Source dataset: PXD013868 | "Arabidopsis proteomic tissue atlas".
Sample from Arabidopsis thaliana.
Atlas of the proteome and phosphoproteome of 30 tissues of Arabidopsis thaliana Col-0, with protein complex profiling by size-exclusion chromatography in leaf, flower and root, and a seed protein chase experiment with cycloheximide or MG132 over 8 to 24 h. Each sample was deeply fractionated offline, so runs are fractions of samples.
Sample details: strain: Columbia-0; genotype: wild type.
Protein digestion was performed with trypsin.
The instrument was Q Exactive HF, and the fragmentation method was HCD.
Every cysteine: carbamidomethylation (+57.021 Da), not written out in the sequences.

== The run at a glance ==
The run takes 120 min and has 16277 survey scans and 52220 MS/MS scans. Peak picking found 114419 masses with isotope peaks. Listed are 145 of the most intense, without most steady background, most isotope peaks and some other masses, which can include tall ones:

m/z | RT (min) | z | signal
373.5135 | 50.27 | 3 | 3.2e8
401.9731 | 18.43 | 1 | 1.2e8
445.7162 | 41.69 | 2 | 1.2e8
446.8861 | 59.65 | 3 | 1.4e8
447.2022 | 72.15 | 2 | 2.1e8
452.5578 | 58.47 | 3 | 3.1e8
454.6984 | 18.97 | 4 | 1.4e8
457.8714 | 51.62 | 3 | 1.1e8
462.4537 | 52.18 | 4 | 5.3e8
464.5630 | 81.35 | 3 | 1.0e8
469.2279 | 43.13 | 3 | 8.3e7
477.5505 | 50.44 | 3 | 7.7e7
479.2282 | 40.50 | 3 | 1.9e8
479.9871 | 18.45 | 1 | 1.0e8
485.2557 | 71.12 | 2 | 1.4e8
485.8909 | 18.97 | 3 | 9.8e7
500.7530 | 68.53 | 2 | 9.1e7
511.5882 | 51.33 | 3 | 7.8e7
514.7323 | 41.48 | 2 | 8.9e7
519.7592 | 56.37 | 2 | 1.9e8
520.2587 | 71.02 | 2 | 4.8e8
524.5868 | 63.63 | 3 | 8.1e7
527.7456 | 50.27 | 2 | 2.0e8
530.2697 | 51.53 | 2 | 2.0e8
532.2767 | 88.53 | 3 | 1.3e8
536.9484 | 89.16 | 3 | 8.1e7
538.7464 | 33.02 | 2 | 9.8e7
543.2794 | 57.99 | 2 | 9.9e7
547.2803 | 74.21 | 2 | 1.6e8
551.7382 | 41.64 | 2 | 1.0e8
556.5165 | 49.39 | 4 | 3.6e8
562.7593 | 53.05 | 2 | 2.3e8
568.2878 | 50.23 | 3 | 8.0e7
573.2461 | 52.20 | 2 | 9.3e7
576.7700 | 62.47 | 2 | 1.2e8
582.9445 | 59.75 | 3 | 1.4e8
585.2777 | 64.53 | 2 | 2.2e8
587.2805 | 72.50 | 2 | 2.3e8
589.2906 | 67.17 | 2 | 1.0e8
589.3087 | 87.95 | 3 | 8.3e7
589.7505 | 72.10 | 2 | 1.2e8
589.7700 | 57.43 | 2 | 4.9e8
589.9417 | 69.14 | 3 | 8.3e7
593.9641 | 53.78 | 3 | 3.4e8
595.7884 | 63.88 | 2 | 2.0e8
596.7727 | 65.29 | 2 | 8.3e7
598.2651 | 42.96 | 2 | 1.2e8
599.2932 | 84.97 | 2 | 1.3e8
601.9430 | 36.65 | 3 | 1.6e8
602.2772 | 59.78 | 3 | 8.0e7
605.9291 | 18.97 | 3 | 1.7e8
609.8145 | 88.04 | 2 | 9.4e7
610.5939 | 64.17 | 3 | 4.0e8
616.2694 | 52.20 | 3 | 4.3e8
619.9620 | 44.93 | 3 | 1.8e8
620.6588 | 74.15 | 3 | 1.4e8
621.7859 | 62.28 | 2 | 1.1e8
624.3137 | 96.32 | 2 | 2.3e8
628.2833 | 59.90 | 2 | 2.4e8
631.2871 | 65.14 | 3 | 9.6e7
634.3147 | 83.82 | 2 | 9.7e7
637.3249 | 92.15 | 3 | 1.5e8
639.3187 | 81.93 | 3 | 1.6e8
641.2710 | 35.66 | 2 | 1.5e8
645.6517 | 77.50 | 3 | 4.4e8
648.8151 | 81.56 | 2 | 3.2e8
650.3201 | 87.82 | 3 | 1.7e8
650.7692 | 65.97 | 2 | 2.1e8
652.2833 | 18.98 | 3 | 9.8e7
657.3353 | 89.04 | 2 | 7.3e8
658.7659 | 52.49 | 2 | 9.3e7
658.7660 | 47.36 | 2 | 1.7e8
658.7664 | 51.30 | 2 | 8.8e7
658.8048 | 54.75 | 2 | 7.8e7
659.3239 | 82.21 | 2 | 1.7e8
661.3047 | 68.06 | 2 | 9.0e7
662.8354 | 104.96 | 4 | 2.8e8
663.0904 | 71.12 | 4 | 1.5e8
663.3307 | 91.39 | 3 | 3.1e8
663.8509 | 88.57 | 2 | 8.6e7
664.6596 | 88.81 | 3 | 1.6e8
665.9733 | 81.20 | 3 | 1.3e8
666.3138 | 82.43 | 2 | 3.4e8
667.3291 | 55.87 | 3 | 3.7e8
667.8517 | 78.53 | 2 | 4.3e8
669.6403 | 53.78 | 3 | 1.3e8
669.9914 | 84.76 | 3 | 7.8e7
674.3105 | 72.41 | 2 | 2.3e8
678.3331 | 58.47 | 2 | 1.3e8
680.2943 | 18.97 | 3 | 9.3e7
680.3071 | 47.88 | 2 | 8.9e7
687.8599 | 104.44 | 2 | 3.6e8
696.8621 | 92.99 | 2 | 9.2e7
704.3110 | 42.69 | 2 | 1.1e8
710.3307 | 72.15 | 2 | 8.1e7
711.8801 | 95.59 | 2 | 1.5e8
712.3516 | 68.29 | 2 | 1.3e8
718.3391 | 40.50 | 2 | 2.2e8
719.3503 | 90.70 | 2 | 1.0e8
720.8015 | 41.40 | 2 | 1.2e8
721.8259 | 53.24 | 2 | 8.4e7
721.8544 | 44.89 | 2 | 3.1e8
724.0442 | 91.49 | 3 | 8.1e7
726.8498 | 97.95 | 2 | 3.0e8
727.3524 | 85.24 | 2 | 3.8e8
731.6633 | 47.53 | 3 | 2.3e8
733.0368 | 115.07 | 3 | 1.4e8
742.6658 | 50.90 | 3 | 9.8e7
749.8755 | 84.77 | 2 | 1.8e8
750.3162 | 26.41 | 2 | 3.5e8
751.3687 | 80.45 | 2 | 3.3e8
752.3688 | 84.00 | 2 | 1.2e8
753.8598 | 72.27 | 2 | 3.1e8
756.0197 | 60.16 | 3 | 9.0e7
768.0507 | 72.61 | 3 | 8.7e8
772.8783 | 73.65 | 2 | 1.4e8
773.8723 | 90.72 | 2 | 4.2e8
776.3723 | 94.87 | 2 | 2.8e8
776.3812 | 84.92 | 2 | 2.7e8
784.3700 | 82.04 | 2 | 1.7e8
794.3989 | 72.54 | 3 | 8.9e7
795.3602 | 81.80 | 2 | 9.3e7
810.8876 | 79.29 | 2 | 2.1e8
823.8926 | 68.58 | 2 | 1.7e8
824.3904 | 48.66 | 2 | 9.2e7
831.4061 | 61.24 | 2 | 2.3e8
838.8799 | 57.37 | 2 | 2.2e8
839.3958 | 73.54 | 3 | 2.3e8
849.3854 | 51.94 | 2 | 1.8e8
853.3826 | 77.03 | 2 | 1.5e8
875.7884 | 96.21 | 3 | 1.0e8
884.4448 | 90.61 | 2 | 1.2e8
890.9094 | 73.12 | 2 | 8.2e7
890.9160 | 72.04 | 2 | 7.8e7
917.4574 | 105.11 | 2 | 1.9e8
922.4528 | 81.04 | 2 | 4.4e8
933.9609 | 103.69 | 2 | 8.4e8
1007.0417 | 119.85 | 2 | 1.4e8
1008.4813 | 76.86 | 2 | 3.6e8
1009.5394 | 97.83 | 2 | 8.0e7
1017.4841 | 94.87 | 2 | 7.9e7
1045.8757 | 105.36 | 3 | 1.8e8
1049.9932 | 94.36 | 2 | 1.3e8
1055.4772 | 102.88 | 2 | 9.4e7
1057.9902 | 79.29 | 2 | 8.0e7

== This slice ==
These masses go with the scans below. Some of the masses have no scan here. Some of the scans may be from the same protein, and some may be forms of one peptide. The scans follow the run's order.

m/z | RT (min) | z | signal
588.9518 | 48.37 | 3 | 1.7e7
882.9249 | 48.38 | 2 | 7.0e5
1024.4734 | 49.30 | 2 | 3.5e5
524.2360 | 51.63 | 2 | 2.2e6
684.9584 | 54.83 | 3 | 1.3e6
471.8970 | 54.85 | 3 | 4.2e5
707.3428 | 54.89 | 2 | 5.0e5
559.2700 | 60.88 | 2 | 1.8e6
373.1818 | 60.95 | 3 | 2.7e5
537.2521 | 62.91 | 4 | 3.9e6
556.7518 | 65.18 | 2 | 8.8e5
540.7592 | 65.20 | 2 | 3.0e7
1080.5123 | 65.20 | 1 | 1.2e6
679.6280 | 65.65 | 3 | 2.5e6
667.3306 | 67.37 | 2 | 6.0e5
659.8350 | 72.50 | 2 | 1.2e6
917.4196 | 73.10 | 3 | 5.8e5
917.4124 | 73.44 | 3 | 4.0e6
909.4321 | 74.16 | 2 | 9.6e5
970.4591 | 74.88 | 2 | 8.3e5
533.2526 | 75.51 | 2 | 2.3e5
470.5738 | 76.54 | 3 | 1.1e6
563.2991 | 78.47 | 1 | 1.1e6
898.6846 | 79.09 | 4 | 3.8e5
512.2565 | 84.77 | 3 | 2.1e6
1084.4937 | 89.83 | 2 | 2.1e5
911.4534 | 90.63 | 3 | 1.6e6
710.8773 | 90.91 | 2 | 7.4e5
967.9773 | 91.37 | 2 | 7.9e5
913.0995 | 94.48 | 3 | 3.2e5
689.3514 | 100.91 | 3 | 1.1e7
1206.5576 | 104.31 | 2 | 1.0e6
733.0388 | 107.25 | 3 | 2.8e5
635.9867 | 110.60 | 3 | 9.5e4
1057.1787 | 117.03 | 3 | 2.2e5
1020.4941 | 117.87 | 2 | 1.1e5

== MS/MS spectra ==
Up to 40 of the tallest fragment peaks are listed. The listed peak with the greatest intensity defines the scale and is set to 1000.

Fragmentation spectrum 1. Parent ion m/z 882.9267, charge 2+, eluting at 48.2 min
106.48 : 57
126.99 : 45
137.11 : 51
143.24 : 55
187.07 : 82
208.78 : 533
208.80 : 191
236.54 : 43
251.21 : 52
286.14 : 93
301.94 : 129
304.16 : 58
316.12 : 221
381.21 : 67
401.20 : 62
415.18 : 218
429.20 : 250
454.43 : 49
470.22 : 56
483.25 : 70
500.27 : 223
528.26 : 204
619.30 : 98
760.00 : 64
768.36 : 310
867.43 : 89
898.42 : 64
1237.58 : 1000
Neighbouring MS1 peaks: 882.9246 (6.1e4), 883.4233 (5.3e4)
Interpretation: VGEELPASDVPTHEER - strong
Protein: ARF guanine-nucleotide exchange factor GNL1 (GNL1, Q9FLY5)
Peak annotations:
internal GE	187.07
b3+	286.14
y2+	304.16
internal GEE	316.12
b4+	415.18
internal GEEL	429.20
internal PASDV	470.22
a5+	500.27
b5+	528.26
y11++	619.30
y6+	768.36
y7+	867.43
b9+	898.42
y11+	1237.58

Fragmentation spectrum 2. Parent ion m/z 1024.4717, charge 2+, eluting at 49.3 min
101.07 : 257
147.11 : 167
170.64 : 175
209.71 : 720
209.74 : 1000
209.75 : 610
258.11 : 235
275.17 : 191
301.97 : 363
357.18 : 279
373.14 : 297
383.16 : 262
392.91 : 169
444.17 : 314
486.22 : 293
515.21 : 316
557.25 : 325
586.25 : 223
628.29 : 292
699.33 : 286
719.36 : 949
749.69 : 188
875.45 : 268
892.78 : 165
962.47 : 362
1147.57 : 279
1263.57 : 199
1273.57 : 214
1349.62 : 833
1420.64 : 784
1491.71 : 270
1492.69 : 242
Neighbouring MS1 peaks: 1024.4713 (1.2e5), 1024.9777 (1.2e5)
Interpretation: IDQEAAASDGQSGVSDELQK - very strong
Protein: Peroxisomal membrane protein PEX14 (PEX14, Q9FXT6)
Peak annotations:
imm Q	101.07
y1+	147.11
internal QE	258.11
y2+	275.17
b3+	357.18
internal DQE	373.14
internal DQEA	444.17
b4+	486.22
b5+	557.25
b6+	628.29
b7+	699.33
y6+	719.36
y8+	875.45
y9+	962.47
y11+	1147.57
y13+	1349.62
y14+	1420.64
y15+	1491.71

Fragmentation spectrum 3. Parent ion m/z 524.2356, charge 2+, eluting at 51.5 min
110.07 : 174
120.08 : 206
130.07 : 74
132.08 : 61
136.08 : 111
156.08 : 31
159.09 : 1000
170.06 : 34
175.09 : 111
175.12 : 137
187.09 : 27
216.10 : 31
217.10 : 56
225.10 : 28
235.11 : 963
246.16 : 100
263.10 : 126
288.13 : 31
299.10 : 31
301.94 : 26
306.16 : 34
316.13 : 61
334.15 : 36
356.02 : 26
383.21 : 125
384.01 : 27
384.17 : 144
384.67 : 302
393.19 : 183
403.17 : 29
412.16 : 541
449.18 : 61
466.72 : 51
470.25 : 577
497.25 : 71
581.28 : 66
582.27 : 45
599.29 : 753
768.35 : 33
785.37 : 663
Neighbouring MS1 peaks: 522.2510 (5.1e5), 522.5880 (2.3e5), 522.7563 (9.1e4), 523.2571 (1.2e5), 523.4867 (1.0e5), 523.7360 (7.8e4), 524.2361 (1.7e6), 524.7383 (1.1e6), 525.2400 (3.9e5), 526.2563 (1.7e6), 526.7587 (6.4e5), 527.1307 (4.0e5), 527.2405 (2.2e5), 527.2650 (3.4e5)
Interpretation: DFWESHAR - very strong
Protein: NADPH-dependent diflavin oxidoreductase 1 (ATR3, Q6NPS8)
Peak annotations:
imm H	110.07
imm F	120.08
imm W	159.09
y1+	175.12
internal SH	225.10
a2+	235.11
y2+	246.16
b2+	263.10
internal WE-CO	288.13
internal FW-CO	306.16
internal WE	316.13
internal FW	334.15
y3+	383.21
y6-NH3++	384.67
y6++	393.19
b3+	449.18
y7++	466.72
y4+	470.25
y5-H2O+	581.28
y5-NH3+	582.27
y5+	599.29
y6-NH3+	768.35
y6+	785.37

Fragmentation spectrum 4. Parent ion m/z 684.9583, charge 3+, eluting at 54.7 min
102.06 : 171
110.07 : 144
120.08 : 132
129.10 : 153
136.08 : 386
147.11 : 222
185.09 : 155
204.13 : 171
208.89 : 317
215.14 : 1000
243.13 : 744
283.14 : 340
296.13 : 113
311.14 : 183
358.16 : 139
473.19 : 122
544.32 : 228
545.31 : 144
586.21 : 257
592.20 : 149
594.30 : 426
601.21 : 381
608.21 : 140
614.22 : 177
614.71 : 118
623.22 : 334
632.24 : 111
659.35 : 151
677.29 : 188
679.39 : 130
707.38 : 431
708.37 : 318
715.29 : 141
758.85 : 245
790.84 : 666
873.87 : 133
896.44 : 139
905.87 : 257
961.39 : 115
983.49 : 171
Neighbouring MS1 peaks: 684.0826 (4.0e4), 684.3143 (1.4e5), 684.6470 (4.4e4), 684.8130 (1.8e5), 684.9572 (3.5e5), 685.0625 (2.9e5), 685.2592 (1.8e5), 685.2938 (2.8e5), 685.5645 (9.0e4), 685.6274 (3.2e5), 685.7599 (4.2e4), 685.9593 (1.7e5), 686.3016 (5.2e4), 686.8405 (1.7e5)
Interpretation: IEDDPDGSGTTHLFNCM[Oxidation]K - strong
Protein: Exocyst complex component SEC5B (SEC5B, F4HWE6)
Peak annotations:
imm E	102.06
imm H	110.07
imm F	120.08
y1-H2O+	129.10
y1+	147.11
a2+	215.14
b2+	243.13
b3+	358.16
b4+	473.19
y5+	715.29
y14-CH4SO++	758.85
y14++	790.84
y16-CH4SO++	873.87
y16++	905.87
y17-H2O++	961.39

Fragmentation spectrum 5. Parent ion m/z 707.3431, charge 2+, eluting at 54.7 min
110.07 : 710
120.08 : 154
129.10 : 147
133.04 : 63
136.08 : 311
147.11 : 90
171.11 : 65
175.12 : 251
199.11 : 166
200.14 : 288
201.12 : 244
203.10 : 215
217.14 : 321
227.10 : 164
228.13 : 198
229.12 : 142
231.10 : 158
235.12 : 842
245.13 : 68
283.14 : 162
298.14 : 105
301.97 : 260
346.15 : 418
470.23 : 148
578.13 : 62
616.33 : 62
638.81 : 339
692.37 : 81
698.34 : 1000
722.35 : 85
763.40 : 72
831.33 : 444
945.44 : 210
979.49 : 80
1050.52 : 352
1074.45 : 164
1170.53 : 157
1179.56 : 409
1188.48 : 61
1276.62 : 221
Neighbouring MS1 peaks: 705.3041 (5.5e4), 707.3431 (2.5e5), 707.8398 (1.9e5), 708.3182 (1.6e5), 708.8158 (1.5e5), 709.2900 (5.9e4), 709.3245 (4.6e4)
Interpretation: HPEASEAGFEALR - very strong
Protein: ARF guanine-nucleotide exchange factor GNL1 (GNL1, Q9FLY5)
Peak annotations:
imm H	110.07
imm F	120.08
y1+	175.12
internal PE-CO	199.11
internal PE	227.10
b2+	235.12
internal PEA	298.14
b3-H2O+	346.15
y12++	638.81
y6+	692.37
p-H2O++	698.34
y7+	763.40
y9+	979.49
y10+	1050.52
y11+	1179.56
y12+	1276.62

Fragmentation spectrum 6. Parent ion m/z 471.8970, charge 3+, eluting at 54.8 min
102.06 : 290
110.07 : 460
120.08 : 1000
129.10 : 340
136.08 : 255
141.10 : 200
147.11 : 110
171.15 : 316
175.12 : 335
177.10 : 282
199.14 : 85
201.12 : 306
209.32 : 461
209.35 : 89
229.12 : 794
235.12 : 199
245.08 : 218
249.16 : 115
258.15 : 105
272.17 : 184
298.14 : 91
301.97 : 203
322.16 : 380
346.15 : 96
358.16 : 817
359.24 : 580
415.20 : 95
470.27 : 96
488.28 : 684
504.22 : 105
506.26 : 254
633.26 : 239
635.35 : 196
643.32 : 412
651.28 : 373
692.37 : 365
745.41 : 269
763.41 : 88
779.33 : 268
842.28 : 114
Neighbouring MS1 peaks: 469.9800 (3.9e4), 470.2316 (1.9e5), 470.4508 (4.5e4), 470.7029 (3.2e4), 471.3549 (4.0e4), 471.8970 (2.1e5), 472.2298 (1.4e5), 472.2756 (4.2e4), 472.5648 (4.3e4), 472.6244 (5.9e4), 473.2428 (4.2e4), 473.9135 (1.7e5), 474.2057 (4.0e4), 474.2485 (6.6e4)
Same neutral mass as scan 5, at another charge and at about the same time. Recurring here: scan 5's b2+, y1+, y6+ and y7+.
Interpretation: HPEASEAGFEALR - very strong
Protein: ARF guanine-nucleotide exchange factor GNL1 (GNL1, Q9FLY5)
Peak annotations:
imm E	102.06
imm H	110.07
imm F	120.08
y1+	175.12
b2+	235.12
internal PEA	298.14
b3-H2O+	346.15
y3+	359.24
y4-H2O+	470.27
y4+	488.28
b5-H2O+	504.22
b6-H2O+	633.26
y5+	635.35
b6+	651.28
y6+	692.37
y7+	763.41
b8+	779.33

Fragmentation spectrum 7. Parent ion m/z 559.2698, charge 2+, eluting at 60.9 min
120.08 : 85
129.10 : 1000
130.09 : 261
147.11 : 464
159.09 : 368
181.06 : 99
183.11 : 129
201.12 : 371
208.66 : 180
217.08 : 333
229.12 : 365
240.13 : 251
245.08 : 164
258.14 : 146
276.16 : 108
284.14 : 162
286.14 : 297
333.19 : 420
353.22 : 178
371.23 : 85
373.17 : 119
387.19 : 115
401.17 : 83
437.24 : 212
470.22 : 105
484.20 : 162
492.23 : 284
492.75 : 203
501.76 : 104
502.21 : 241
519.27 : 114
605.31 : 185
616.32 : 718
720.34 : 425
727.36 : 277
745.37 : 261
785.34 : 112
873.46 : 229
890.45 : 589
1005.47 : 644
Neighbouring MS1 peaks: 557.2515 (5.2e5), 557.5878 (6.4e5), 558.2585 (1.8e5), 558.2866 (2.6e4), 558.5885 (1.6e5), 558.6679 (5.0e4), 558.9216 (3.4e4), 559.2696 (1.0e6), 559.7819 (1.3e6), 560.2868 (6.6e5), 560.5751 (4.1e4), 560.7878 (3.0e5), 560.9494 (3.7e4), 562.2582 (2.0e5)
Interpretation: DEKEPWWK - very strong
Protein: Elongation factor G-1, mitochondrial (MEFG1, Q9C641) (or a close relative)
Peak annotations:
y1-H2O+	129.10
y1-NH3+	130.09
y1+	147.11
imm W	159.09
a2+	217.08
internal EK-H2O	240.13
b2+	245.08
internal EK	258.14
internal PW	284.14
y2+	333.19
b3+	373.17
internal EKE	387.19
y6++	437.24
internal PWW	470.22
b4-H2O+	484.20
y7-H2O++	492.75
y7++	501.76
b4+	502.21
y3+	519.27
y4+	616.32
y5-H2O+	727.36
y5+	745.37
b6+	785.34
y6+	873.46
Probably co-isolated: IDGLDISEEK, 2+, precursor 559.78. Ions: b2+ 229.12, y2+ 276.16, b3+ 286.14, y4+ 492.23, y5+ 605.31, y6+ 720.34, y8+ 890.45, y9+ 1005.47

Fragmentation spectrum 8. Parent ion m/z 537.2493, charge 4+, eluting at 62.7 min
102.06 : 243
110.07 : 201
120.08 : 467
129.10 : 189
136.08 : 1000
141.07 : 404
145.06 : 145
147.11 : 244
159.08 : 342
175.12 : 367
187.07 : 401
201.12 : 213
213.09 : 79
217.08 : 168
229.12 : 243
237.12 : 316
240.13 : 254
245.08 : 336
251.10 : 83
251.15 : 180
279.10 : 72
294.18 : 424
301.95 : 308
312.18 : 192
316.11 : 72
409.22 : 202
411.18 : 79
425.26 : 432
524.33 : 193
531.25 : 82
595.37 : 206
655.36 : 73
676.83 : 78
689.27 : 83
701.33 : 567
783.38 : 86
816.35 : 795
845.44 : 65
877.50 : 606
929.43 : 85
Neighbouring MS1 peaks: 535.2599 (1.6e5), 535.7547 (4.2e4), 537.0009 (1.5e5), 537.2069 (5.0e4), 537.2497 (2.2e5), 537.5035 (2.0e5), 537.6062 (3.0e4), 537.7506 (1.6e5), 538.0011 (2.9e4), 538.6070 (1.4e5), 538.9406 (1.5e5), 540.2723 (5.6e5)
Interpretation: no confident match

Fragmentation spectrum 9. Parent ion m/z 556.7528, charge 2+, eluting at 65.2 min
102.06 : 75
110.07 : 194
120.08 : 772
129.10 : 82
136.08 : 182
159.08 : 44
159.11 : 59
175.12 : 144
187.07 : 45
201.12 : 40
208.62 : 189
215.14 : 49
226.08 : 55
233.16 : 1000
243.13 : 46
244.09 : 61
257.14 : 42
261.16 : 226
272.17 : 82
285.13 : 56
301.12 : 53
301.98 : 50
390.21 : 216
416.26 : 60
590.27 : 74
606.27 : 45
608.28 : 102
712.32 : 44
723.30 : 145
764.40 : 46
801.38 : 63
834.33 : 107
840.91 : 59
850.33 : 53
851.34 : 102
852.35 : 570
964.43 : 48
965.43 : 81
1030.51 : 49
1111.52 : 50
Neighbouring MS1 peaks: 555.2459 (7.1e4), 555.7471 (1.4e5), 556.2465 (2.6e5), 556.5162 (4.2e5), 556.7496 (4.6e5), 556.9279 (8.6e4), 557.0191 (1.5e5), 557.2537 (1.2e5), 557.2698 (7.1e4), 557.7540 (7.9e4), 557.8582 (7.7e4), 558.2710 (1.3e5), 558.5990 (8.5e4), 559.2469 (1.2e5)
Interpretation: FIEDW[Dioxidation]GSAR - strong
Protein: At2g31490 (At2g31490, Q9SIQ8)
Peak annotations:
imm E	102.06
imm F	120.08
internal SA	159.08
y1+	175.12
internal IE-CO	215.14
a2+	233.16
internal IE	243.13
b2+	261.16
b3+	390.21
y5-H2O+	590.27
y5+	608.28
b5+	723.30
y7-H2O+	834.33
y7+	852.35
y8+	965.43

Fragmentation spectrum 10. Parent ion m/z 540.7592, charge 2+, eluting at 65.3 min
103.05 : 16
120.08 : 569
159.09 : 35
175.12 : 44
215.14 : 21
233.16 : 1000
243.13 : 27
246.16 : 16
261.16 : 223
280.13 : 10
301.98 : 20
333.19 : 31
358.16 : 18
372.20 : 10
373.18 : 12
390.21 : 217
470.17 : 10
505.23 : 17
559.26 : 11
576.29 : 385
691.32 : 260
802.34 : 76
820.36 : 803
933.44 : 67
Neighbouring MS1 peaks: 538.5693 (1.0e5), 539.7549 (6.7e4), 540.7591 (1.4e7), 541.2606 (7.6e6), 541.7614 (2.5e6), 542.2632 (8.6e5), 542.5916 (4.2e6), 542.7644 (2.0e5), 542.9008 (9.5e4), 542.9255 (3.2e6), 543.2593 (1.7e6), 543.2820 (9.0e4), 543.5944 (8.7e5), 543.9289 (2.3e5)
Compared with scan 9, this peptide measures about 31.99 Da lighter. Recurring here: scan 9's b2+ and y1+. Shifted by that mass: that scan's b5+ to 691.32, y5+ to 576.29, y7+ to 820.36, y8+ to 933.44.
Interpretation: FIEDWGSAR - very strong
Protein: At2g31490 (At2g31490, Q9SIQ8)
Peak annotations:
imm F	120.08
imm W	159.09
y1+	175.12
internal IE-CO	215.14
a2+	233.16
internal IE	243.13
y2+	246.16
b2+	261.16
y5-NH3++	280.13
y3+	333.19
internal IED	358.16
y4-H2O+	372.20
y4-NH3+	373.18
b4+	505.23
y5-NH3+	559.26
y5+	576.29
b5+	691.32
y7-H2O+	802.34
y7+	820.36
y8+	933.44

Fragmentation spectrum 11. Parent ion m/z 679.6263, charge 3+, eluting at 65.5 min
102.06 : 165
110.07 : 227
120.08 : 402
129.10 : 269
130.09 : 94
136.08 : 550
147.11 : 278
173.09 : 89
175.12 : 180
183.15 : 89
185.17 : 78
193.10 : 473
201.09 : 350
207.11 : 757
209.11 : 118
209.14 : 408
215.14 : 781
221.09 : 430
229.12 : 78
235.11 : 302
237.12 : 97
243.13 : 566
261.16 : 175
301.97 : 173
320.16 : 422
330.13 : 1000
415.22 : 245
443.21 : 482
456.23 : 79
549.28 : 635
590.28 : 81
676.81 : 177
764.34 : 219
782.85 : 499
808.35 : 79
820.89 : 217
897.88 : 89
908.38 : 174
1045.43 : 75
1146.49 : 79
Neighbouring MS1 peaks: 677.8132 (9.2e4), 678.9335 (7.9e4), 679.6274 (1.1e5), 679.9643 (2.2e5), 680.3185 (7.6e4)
Against scan 4, this peptide measures about 16.00 Da lighter. The peaks in common include that scan's b2+ and y1+. Moved by the same mass, divided by the ion's charge: scan 4's y14++ to 782.85, y16++ to 897.88.
Interpretation: IEDDPDGSGTTHLFNCMK - weak
Protein: Exocyst complex component SEC5B (SEC5B, F4HWE6), if the peptide is right
Peak annotations:
imm E	102.06
imm H	110.07
imm F	120.08
y1-H2O+	129.10
y1-NH3+	130.09
y1+	147.11
a2+	215.14
b2+	243.13
y12++	676.81
y14++	782.85
y16++	897.88

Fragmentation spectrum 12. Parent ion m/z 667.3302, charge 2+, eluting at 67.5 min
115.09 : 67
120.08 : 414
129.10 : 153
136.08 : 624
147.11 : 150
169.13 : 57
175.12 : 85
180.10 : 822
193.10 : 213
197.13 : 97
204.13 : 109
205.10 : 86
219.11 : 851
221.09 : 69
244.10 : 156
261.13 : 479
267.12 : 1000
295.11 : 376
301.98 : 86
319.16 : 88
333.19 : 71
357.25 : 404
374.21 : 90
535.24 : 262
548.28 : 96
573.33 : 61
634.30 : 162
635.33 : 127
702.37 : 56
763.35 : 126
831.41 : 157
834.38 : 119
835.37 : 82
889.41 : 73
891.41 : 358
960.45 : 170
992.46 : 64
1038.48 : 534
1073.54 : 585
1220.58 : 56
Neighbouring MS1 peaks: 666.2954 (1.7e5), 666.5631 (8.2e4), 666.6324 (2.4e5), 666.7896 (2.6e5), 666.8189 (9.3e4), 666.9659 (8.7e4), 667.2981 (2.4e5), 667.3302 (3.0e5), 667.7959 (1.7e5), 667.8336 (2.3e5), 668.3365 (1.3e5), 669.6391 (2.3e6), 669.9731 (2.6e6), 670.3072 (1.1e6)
Interpretation: IM[Oxidation]LEEETDPLK - very strong
Protein: Peroxisomal membrane protein PEX14 (PEX14, Q9FXT6)
Peak annotations:
y1-H2O+	129.10
y1+	147.11
b2-CH4SO+	197.13
b2+	261.13
y3+	357.25
b3+	374.21
y5+	573.33
p-CH4SO++	635.33
y6+	702.37
y7+	831.41
y8+	960.45
y9+	1073.54
y10+	1220.58
Probably co-isolated: YMFGAEVTDDGK, 2+, precursor 666.79. Ions: y2+ 204.13, b2+ 295.11, y3+ 319.16, y5+ 535.24, y6+ 634.30, y7+ 763.35, y8+ 834.38, y9+ 891.41, y10+ 1038.48

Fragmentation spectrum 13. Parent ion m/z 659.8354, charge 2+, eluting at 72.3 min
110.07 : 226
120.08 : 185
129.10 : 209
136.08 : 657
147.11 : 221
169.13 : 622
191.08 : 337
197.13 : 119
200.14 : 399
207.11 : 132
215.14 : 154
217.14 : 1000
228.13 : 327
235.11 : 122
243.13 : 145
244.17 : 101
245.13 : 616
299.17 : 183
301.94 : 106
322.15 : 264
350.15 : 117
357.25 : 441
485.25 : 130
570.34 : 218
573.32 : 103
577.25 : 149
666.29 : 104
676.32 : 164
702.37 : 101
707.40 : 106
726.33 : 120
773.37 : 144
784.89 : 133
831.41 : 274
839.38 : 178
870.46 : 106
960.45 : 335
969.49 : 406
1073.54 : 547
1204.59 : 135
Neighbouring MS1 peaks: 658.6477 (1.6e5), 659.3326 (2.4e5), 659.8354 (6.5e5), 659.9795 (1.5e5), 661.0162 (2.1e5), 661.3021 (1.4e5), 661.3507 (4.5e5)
Interpretation: IMLEEETDPLK as its M+1 isotope - very strong
Protein: Peroxisomal membrane protein PEX14 (PEX14, Q9FXT6)
Peak annotations:
y1-H2O+	129.10
y1+	147.11
a2+	217.14
b2+	245.13
y3+	357.25
y5+	573.32
y6+	702.37
y7+	831.41
y8+	960.45
y9+	1073.54
y10+	1204.59

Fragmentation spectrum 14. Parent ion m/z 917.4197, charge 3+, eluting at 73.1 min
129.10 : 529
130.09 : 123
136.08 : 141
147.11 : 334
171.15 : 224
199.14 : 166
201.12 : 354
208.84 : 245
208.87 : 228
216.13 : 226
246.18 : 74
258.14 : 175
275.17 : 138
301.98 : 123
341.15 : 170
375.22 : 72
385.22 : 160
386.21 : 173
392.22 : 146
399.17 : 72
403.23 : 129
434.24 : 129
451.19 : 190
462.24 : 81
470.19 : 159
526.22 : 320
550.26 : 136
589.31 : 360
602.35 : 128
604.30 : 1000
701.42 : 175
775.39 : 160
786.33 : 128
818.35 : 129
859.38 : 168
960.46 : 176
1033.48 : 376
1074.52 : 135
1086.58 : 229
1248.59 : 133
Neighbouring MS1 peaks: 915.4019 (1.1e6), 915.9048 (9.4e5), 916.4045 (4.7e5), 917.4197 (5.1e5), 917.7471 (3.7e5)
Interpretation: SKPWDYGQAPQDESSNGQWWQQK - strong
Protein: Peroxisomal membrane protein PEX14 (PEX14, Q9FXT6)
Peak annotations:
y1-H2O+	129.10
y1-NH3+	130.09
imm Y	136.08
y1+	147.11
b2+	216.13
y2-NH3+	258.14
y2+	275.17
internal PQD	341.15
y3-H2O+	385.22
y3-NH3+	386.21
internal PWD	399.17
y3+	403.23
internal PQDE	470.19
y4+	589.31
y5+	775.39
y14++	859.38
y7+	960.46
b9+	1033.48
y8+	1074.52
y10+	1248.59

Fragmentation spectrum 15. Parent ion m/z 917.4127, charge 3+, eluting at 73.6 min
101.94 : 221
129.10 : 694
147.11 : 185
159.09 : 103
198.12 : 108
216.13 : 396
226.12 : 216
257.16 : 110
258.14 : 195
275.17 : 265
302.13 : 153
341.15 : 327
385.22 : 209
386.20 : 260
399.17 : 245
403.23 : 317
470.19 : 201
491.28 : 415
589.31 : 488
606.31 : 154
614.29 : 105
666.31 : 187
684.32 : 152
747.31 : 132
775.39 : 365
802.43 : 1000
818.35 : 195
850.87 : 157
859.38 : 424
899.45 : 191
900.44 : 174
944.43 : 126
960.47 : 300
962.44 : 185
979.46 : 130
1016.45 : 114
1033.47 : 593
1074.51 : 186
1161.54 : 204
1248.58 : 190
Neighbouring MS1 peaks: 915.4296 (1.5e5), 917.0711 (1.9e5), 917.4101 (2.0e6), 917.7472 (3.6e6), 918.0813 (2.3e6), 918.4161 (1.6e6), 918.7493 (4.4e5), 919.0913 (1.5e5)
Same precursor as scan 14. Shared peaks include scan 14's y2+, y3+, y4+, y5+, y7+, y8+, y10+ and y14++.
Interpretation: SKPWDYGQAPQDESSNGQWWQQK - very strong
Protein: Peroxisomal membrane protein PEX14 (PEX14, Q9FXT6)
Peak annotations:
y1-H2O+	129.10
y1+	147.11
imm W	159.09
b2-H2O+	198.12
b2+	216.13
internal PQ	226.12
y2-H2O+	257.16
y2-NH3+	258.14
y2+	275.17
internal PQD	341.15
y3-H2O+	385.22
y3-NH3+	386.20
internal PWD	399.17
y3+	403.23
internal PQDE	470.19
y4+	589.31
b5+	614.29
internal PWDYGQ	747.31
y5+	775.39
y14-NH3++	850.87
y14++	859.38
b8-H2O+	944.43
y7+	960.47
b8+	962.44
b9-NH3+	1016.45
b9+	1033.47
y8+	1074.51
y9+	1161.54
y10+	1248.58

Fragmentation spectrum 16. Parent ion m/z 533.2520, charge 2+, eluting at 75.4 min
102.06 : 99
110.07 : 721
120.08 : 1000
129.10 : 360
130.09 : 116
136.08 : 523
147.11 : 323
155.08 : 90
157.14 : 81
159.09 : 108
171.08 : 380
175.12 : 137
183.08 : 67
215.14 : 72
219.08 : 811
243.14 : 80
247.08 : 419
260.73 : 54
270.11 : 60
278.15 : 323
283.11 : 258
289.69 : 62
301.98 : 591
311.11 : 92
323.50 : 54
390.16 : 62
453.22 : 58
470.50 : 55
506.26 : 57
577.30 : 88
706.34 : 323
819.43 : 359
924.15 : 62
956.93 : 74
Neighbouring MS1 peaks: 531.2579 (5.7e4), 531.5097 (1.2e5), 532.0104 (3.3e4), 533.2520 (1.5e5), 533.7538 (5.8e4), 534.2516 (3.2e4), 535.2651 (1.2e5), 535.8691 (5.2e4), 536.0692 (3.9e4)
Interpretation: DMIEAIDMK - very strong
Protein: MLP-like protein 168 (MLP168, Q9C7I3)
Peak annotations:
imm E	102.06
y1-H2O+	129.10
y1-NH3+	130.09
y1+	147.11
a2+	219.08
b2+	247.08
y2+	278.15
y4+	506.26
y5+	577.30
y6+	706.34
y7+	819.43

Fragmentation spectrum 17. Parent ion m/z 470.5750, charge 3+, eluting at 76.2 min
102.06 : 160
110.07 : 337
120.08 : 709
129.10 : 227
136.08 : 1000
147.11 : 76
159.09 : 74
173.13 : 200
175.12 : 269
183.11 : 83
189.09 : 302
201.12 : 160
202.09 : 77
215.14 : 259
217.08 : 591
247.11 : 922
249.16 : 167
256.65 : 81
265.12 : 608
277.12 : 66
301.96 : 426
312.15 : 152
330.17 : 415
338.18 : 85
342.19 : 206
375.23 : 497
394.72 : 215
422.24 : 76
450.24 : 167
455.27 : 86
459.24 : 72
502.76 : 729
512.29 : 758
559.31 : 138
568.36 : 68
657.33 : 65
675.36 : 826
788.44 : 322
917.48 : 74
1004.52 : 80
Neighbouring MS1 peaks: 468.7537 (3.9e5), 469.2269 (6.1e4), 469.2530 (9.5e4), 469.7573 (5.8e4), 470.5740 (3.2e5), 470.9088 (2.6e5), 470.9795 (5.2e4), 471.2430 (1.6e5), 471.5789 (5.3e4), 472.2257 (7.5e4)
Interpretation: EYLSEIYHSIR - very strong
Protein: ARF guanine-nucleotide exchange factor GNL1 (GNL1, Q9FLY5)
Peak annotations:
a1+	102.06
imm H	110.07
imm Y	136.08
internal LS-CO	173.13
y1+	175.12
internal LS-H2O	183.11
internal SE-CO	189.09
internal LS	201.12
internal SE	217.08
y4++	256.65
a2+	265.12
internal LSE-H2O	312.15
internal LSE	330.17
y5++	338.18
y3+	375.23
y6++	394.72
y7-H2O++	450.24
y7++	459.24
y8++	502.76
y4+	512.29
y9++	559.31
y5+	675.36
y6+	788.44
y7+	917.48
y8+	1004.52

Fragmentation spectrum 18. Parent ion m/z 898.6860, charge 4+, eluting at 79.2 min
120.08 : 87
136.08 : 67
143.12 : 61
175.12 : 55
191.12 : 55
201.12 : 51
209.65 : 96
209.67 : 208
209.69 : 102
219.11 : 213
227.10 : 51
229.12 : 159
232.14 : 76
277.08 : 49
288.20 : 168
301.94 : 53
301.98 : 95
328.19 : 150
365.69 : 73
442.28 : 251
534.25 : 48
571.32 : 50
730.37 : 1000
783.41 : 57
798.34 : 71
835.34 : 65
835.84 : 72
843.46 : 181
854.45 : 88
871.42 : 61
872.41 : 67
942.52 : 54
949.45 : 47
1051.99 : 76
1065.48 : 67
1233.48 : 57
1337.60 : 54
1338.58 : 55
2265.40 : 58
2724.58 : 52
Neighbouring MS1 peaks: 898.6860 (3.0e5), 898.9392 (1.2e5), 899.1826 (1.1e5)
Interpretation: RVENGNIASISDTLGTDKDDPSSEM[Oxidation]VIPETDLR as its M+1 isotope - weak
Protein: ARF guanine-nucleotide exchange factor GNL1 (GNL1, Q9FLY5), if the peptide is right
Peak annotations:
b2-NH3++	120.08
y1+	175.12
internal SI	201.12
internal PE	227.10
internal VE	229.12
internal EM[Oxidation]	277.08
y2+	288.20
y6++	365.69
y6+	730.37
b7+	783.41
y7+	843.46
b8+	854.45
y8+	942.52
y19-H2O++	1051.99

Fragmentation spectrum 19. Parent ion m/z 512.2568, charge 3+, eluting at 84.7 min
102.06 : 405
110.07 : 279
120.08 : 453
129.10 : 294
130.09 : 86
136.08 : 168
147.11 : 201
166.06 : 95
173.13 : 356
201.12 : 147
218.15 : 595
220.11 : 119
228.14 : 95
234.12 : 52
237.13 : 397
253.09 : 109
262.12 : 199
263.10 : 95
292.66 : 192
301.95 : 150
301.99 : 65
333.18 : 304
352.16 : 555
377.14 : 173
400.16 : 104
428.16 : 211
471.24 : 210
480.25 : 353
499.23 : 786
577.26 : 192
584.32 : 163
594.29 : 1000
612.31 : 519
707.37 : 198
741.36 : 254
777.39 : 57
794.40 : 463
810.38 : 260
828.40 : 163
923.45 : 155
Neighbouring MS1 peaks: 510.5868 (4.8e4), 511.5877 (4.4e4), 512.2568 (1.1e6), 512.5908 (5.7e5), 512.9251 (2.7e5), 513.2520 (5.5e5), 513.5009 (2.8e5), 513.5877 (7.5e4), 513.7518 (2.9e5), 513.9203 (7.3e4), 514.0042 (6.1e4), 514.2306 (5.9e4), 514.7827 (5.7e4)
Interpretation: VHDFIESLNFDAK - very strong
Protein: Protein EXORDIUM-like 6 (EXL6, Q9M8T8)
Peak annotations:
imm E	102.06
imm H	110.07
imm F	120.08
y1-H2O+	129.10
y1-NH3+	130.09
y1+	147.11
y2-NH3+	201.12
y2+	218.15
internal LN	228.14
internal NF-CO	234.12
b2+	237.13
internal HD	253.09
internal NF	262.12
internal DF	263.10
y3+	333.18
b3+	352.16
internal NFD	377.14
internal HDF	400.16
b8++	471.24
y4+	480.25
b4+	499.23
y5-NH3+	577.26
a5+	584.32
y5+	594.29
b5+	612.31
y6+	707.37
b6+	741.36
y7+	794.40
b7-H2O+	810.38
b7+	828.40
y8+	923.45

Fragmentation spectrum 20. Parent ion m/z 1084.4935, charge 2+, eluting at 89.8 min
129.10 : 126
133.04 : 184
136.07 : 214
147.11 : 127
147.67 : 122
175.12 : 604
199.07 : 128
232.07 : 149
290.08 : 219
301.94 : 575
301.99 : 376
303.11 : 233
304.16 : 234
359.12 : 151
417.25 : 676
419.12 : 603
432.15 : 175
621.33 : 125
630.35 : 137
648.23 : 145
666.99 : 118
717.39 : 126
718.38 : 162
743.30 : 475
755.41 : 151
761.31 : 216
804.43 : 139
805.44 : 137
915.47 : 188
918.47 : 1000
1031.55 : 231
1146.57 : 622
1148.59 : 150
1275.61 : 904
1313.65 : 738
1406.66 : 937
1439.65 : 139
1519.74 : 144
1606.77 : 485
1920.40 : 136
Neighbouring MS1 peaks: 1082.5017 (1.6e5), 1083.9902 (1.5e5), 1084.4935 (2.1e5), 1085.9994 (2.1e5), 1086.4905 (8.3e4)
Interpretation: AACEESLMEDINSSNVLER as its M+1 isotope - very strong
Protein: BTB/POZ domain-containing protein At1g21780 (At1g21780, Q9XHZ8)
Peak annotations:
imm C(cam)	133.04
y1+	175.12
internal AC	232.07
internal CE	290.08
b3+	303.11
y2+	304.16
y3+	417.25
internal CEE	419.12
b4+	432.15
y5+	630.35
b6+	648.23
y6+	717.39
b7-H2O+	743.30
b7+	761.31
y7+	804.43
y8+	918.47
y9+	1031.55
y10+	1146.57
y11+	1275.61
y12+	1406.66
y13+	1519.74
y14+	1606.77

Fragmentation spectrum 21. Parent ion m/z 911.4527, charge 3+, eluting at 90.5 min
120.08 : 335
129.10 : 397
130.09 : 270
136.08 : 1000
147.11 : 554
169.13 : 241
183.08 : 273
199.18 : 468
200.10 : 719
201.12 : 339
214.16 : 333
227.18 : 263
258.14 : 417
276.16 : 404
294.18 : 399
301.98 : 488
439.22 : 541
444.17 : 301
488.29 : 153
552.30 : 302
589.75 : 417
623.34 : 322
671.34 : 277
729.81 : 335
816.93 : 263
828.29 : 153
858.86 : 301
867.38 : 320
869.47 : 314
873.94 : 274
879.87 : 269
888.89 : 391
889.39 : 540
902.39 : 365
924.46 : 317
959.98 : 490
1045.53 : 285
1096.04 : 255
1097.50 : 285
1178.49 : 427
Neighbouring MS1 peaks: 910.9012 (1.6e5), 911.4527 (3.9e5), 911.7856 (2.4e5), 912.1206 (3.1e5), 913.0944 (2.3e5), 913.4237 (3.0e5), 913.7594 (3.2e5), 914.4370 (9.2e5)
Interpretation: not identified

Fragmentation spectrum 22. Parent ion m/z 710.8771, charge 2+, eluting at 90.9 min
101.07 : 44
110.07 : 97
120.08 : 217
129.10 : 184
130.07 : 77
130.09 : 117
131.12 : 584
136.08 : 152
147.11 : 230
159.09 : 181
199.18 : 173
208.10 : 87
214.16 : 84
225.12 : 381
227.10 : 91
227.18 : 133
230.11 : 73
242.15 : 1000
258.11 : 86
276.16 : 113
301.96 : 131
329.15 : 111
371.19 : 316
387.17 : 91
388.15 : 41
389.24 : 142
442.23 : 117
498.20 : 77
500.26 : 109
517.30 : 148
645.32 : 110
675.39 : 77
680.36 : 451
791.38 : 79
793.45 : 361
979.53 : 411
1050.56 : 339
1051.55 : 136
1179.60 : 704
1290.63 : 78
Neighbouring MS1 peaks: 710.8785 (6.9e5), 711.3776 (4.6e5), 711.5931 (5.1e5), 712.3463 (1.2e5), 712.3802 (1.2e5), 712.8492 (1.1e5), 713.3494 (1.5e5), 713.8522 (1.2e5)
Interpretation: LQEAWLYQLEK - very strong
Protein: BTB/POZ domain-containing protein At1g21780 (At1g21780, Q9XHZ8)
Peak annotations:
imm Q	101.07
y1-H2O+	129.10
y1-NH3+	130.09
imm Y	136.08
y1+	147.11
imm W	159.09
a2+	214.16
b2-NH3+	225.12
internal QE-CO	230.11
b2+	242.15
internal QE	258.11
y2+	276.16
internal QEA	329.15
b3+	371.19
internal EAW	387.17
y3+	389.24
b4+	442.23
y4+	517.30
y5+	680.36
y6+	793.45
y7+	979.53
y8+	1050.56
y9+	1179.60
y10-NH3+	1290.63

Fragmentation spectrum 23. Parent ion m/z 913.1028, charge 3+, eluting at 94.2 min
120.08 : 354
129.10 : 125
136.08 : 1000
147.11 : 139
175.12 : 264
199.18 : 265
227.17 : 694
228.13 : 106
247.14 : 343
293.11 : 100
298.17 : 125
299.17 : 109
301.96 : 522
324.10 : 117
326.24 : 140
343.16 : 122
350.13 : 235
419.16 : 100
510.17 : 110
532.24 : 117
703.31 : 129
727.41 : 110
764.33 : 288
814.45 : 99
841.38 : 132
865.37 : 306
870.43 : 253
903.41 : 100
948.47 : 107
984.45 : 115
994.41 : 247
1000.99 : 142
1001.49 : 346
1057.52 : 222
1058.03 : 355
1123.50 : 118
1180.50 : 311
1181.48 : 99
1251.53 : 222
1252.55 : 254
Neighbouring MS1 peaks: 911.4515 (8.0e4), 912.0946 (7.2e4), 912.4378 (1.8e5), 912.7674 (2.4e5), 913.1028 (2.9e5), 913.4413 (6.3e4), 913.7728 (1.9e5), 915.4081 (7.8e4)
Interpretation: no peptide assigned

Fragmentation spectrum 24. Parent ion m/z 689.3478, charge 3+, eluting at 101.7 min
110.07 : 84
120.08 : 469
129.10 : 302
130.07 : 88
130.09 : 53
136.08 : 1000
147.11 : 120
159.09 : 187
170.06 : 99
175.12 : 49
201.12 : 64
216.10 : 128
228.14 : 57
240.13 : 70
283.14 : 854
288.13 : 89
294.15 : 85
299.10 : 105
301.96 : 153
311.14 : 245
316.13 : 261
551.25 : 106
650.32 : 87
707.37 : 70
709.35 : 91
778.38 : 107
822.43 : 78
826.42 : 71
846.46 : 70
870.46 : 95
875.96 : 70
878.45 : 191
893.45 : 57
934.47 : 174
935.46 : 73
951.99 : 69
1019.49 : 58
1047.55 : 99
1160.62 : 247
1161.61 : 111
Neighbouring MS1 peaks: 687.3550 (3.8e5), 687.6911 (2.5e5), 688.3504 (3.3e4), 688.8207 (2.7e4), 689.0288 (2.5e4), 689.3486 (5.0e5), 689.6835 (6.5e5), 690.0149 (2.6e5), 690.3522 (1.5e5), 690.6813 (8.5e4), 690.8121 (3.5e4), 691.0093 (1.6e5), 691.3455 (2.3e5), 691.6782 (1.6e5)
Interpretation: YFEDLTHLLGVQVQEM[Oxidation]K - very strong
Protein: Peroxisomal membrane protein PEX14 (PEX14, Q9FXT6)
Peak annotations:
imm H	110.07
imm F	120.08
y1-H2O+	129.10
y1-NH3+	130.09
imm Y	136.08
y1+	147.11
internal VQ	228.14
a2+	283.14
y2+	294.15
b2+	311.14
y4+	551.25
y5+	650.32
y6+	778.38
b14++	822.43
y15-CH4SO++	846.46
y15++	878.45
y8+	934.47
y16++	951.99
b8+	1019.49
y9+	1047.55
y10+	1160.62

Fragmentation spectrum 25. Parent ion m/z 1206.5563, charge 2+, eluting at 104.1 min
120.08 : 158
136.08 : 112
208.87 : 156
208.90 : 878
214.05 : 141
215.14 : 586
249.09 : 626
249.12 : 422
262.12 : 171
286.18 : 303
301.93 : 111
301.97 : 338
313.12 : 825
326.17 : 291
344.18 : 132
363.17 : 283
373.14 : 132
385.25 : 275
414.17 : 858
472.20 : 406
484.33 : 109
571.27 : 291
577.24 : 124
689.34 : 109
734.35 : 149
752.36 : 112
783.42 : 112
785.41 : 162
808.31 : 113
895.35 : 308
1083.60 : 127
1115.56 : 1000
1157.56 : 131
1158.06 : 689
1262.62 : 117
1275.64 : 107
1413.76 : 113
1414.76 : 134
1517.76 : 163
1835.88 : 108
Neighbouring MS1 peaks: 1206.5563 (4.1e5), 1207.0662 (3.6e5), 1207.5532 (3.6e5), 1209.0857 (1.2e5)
Interpretation: GAEDVVNKPFAFELSSGSYTM[Oxidation]F - strong
Protein: Pleckstrin homology domain-containing protein 1 (PH1, Q9ST43)
Peak annotations:
imm F	120.08
imm Y	136.08
y2-CH4SO+	249.12
y2+	313.12
b4+	373.14
y3+	414.17
b5+	472.20
b6+	571.27
y4+	577.24
y7+	808.31
y8+	895.35
b12+	1275.64
b14+	1517.76
b18+	1835.88

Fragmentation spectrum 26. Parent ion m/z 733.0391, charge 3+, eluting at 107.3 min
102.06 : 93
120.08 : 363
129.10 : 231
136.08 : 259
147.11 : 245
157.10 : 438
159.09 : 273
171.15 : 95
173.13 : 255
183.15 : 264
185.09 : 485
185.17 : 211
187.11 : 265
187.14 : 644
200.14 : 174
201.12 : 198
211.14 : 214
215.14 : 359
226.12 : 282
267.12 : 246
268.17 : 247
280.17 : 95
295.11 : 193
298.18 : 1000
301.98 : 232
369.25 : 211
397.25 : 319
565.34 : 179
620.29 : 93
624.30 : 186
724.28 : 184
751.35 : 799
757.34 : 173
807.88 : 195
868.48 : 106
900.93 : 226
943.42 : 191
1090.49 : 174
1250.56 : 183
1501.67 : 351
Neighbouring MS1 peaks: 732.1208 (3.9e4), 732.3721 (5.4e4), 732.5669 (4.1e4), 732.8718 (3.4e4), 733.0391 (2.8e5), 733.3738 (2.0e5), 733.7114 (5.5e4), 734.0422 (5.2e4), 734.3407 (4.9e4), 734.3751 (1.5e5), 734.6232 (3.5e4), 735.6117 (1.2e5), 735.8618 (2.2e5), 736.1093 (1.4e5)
Interpretation: SPLVSVLPQWFWHQNACK - very strong
Protein: Protein TIC 55, chloroplastic (TIC55, Q9SK50)
Peak annotations:
imm F	120.08
y1-H2O+	129.10
y1+	147.11
a2+	157.10
imm W	159.09
internal PL-CO	183.15
b2+	185.09
internal VS	187.11
internal PL	211.14
internal PQ	226.12
b3-H2O+	280.17
b3+	298.18
a4+	369.25
b4+	397.25
b6-H2O+	565.34
y5+	620.29
y11++	751.35
y6+	757.34
y12++	807.88
y14++	900.93
y7+	943.42
y8+	1090.49
y11+	1501.67

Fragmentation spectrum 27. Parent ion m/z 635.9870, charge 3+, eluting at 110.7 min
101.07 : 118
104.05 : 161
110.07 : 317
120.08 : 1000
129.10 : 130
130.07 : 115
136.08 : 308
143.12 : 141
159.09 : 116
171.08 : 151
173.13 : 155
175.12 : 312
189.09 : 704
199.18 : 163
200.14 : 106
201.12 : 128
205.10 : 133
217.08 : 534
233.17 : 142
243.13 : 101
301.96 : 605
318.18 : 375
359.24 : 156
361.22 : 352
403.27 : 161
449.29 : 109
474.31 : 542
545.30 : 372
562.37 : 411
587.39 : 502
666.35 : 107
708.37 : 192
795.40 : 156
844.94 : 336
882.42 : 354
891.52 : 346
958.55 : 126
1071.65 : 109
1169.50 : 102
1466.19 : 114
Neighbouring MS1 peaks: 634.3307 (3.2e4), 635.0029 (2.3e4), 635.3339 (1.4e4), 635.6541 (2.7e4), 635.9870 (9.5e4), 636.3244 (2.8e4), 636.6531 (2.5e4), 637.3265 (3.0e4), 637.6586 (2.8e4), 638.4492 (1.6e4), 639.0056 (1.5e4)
Interpretation: SEDM[Oxidation]FAHIEEILISVR as its M+1 isotope - strong
Protein: Exocyst complex component SEC5B (SEC5B, F4HWE6)
Peak annotations:
imm M	104.05
imm H	110.07
imm F	120.08
internal IS-CO	173.13
y1+	175.12
a2+	189.09
internal IS	201.12
b2+	217.08
internal IE	243.13
y3+	361.22
y4+	474.31
y5+	587.39
y14++	844.94
y8+	958.55

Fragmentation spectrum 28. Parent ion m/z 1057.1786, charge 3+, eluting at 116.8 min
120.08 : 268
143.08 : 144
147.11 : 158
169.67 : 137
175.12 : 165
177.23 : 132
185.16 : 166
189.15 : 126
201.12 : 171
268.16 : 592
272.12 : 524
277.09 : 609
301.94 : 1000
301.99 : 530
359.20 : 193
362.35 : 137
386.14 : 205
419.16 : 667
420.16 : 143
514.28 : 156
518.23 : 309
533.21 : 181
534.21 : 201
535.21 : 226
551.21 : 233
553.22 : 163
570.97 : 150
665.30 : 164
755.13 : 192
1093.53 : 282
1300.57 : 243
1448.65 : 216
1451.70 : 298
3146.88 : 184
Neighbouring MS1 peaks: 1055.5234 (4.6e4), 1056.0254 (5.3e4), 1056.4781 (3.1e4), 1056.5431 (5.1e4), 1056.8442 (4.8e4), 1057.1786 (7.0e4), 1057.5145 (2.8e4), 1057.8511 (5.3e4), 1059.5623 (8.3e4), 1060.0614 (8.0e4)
Interpretation: AAEM[Oxidation]VDENTICVAAILGSTLNGEFEDVKR as its M+1 isotope - strong / AAEM[Oxidation]VDEN[Deamidated]TICVAAILGSTLNGEFEDVKR - very weak
Either deamidation, or the instrument picked a heavier isotope.
Protein: Glutamate decarboxylase 2 (GAD2, Q42472)
Peak annotations (top candidate):
imm F	120.08
b2+	143.08
y1+	175.12
b3+	272.12
b4+	419.16
b5+	518.23
y9+	1093.53
y13+	1451.70

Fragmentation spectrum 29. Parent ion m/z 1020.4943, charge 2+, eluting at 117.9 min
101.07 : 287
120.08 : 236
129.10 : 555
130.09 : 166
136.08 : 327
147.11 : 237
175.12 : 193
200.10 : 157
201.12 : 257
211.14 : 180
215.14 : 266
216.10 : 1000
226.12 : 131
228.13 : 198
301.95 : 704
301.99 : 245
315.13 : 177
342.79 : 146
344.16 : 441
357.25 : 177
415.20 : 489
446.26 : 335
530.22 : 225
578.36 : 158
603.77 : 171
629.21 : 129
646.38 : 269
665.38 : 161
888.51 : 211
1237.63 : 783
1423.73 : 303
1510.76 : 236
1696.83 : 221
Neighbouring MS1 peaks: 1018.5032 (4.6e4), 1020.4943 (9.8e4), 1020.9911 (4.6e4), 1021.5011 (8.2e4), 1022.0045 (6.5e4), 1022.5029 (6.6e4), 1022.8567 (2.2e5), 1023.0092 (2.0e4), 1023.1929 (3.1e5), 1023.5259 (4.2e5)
Interpretation: SQQADSSVDSFLESLGLEK - very strong
Protein: hypothetical protein (AXX17_At3g07080, A0A384KNS6)
Peak annotations:
imm Q	101.07
imm F	120.08
y1-H2O+	129.10
y1-NH3+	130.09
y1+	147.11
internal QA	200.10
internal SL	201.12
b2+	216.10
internal QAD	315.13
b3+	344.16
y4+	446.26
b5+	530.22
y6+	646.38
y8+	888.51
y11+	1237.63
y13+	1423.73
y14+	1510.76
y16+	1696.83

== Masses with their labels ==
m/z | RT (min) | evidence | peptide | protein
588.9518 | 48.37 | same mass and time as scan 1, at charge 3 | VGEELPASDVPTHEER | GNL1
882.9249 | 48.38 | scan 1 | VGEELPASDVPTHEER | GNL1
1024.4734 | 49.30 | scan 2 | IDQEAAASDGQSGVSDELQK | PEX14
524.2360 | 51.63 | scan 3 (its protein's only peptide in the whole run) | DFWESHAR | ATR3 (rests on one peptide)
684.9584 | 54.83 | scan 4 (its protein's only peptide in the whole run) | IEDDPDGSGTTHLFNCM[Oxidation]K | SEC5B (rests on one peptide)
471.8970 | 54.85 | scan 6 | HPEASEAGFEALR | GNL1
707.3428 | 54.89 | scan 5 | HPEASEAGFEALR | GNL1
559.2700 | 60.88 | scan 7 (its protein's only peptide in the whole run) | DEKEPWWK | MEFG1 (or a close relative) (rests on one peptide)
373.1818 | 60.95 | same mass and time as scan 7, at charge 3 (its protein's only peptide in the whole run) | DEKEPWWK | MEFG1 (or a close relative) (rests on one peptide)
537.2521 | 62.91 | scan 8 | unlabelled | -
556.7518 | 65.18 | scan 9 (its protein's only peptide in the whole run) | FIEDW[Dioxidation]GSAR | At2g31490 (Q9SIQ8) (rests on one peptide)
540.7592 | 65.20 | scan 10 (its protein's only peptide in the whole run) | FIEDWGSAR | At2g31490 (Q9SIQ8) (rests on one peptide)
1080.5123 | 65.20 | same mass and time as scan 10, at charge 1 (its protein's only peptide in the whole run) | FIEDWGSAR | At2g31490 (Q9SIQ8) (rests on one peptide)
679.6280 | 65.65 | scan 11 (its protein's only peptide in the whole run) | IEDDPDGSGTTHLFNCMK (uncertain) | SEC5B, if the peptide is right (rests on one peptide)
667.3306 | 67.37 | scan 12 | IM[Oxidation]LEEETDPLK | PEX14
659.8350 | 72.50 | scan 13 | IMLEEETDPLK as its M+1 isotope | PEX14
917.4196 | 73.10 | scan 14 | SKPWDYGQAPQDESSNGQWWQQK | PEX14
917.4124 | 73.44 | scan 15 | SKPWDYGQAPQDESSNGQWWQQK | PEX14
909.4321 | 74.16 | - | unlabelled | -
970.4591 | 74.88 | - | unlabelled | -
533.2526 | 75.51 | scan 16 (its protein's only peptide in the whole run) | DMIEAIDMK | MLP168 (rests on one peptide)
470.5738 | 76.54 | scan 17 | EYLSEIYHSIR | GNL1
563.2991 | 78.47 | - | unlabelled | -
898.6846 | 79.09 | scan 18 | RVENGNIASISDTLGTDKDDPSSEM[Oxidation]VIPETDLR as its M+1 isotope (uncertain) | GNL1, if the peptide is right
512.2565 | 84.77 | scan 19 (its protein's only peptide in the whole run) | VHDFIESLNFDAK | EXL6 (rests on one peptide)
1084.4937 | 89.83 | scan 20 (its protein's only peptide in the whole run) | AACEESLMEDINSSNVLER as its M+1 isotope | At1g21780 (rests on one peptide)
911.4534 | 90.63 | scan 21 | unlabelled | -
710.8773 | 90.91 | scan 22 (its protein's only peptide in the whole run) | LQEAWLYQLEK | At1g21780 (rests on one peptide)
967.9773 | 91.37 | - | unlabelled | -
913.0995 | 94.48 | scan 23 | unlabelled | -
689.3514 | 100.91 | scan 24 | YFEDLTHLLGVQVQEM[Oxidation]K | PEX14
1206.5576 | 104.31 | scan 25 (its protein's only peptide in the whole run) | GAEDVVNKPFAFELSSGSYTM[Oxidation]F | PH1 (rests on one peptide)
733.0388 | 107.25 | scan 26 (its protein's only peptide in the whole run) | SPLVSVLPQWFWHQNACK | TIC55 (rests on one peptide)
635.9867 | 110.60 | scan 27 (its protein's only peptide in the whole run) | SEDM[Oxidation]FAHIEEILISVR as its M+1 isotope | SEC5B (rests on one peptide)
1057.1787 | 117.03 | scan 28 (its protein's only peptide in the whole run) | AAEM[Oxidation]VDENTICVAAILGSTLNGEFEDVKR as its M+1 isotope | GAD2 (rests on one peptide)
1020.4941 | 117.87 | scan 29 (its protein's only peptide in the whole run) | SQQADSSVDSFLESLGLEK | hypothetical protein (A0A384KNS6) (rests on one peptide)

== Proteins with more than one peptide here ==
- Scans 1, 5, 6 and 17: 3 peptides of ARF guanine-nucleotide exchange factor GNL1 (GNL1, Q9FLY5). These scans cover residues 518-533, 731-741 and 1148-1160 of its 1443 residues. Scan 18 may belong here too.
- Scans 2, 12, 13, 14, 15 and 24: 4 peptides of Peroxisomal membrane protein PEX14 (PEX14, Q9FXT6). These scans cover residues 188-198, 241-257, 368-390 and 454-473 of its 507 residues.
- Scans 4 and 27: 2 peptides of Exocyst complex component SEC5B (SEC5B, F4HWE6). These scans cover residues 295-312 and 718-733 of its 1090 residues. Scan 11 may belong here too.
- Scans 20 and 22: 2 peptides of BTB/POZ domain-containing protein At1g21780 (At1g21780, Q9XHZ8). These scans cover residues 249-278 of its 326 residues.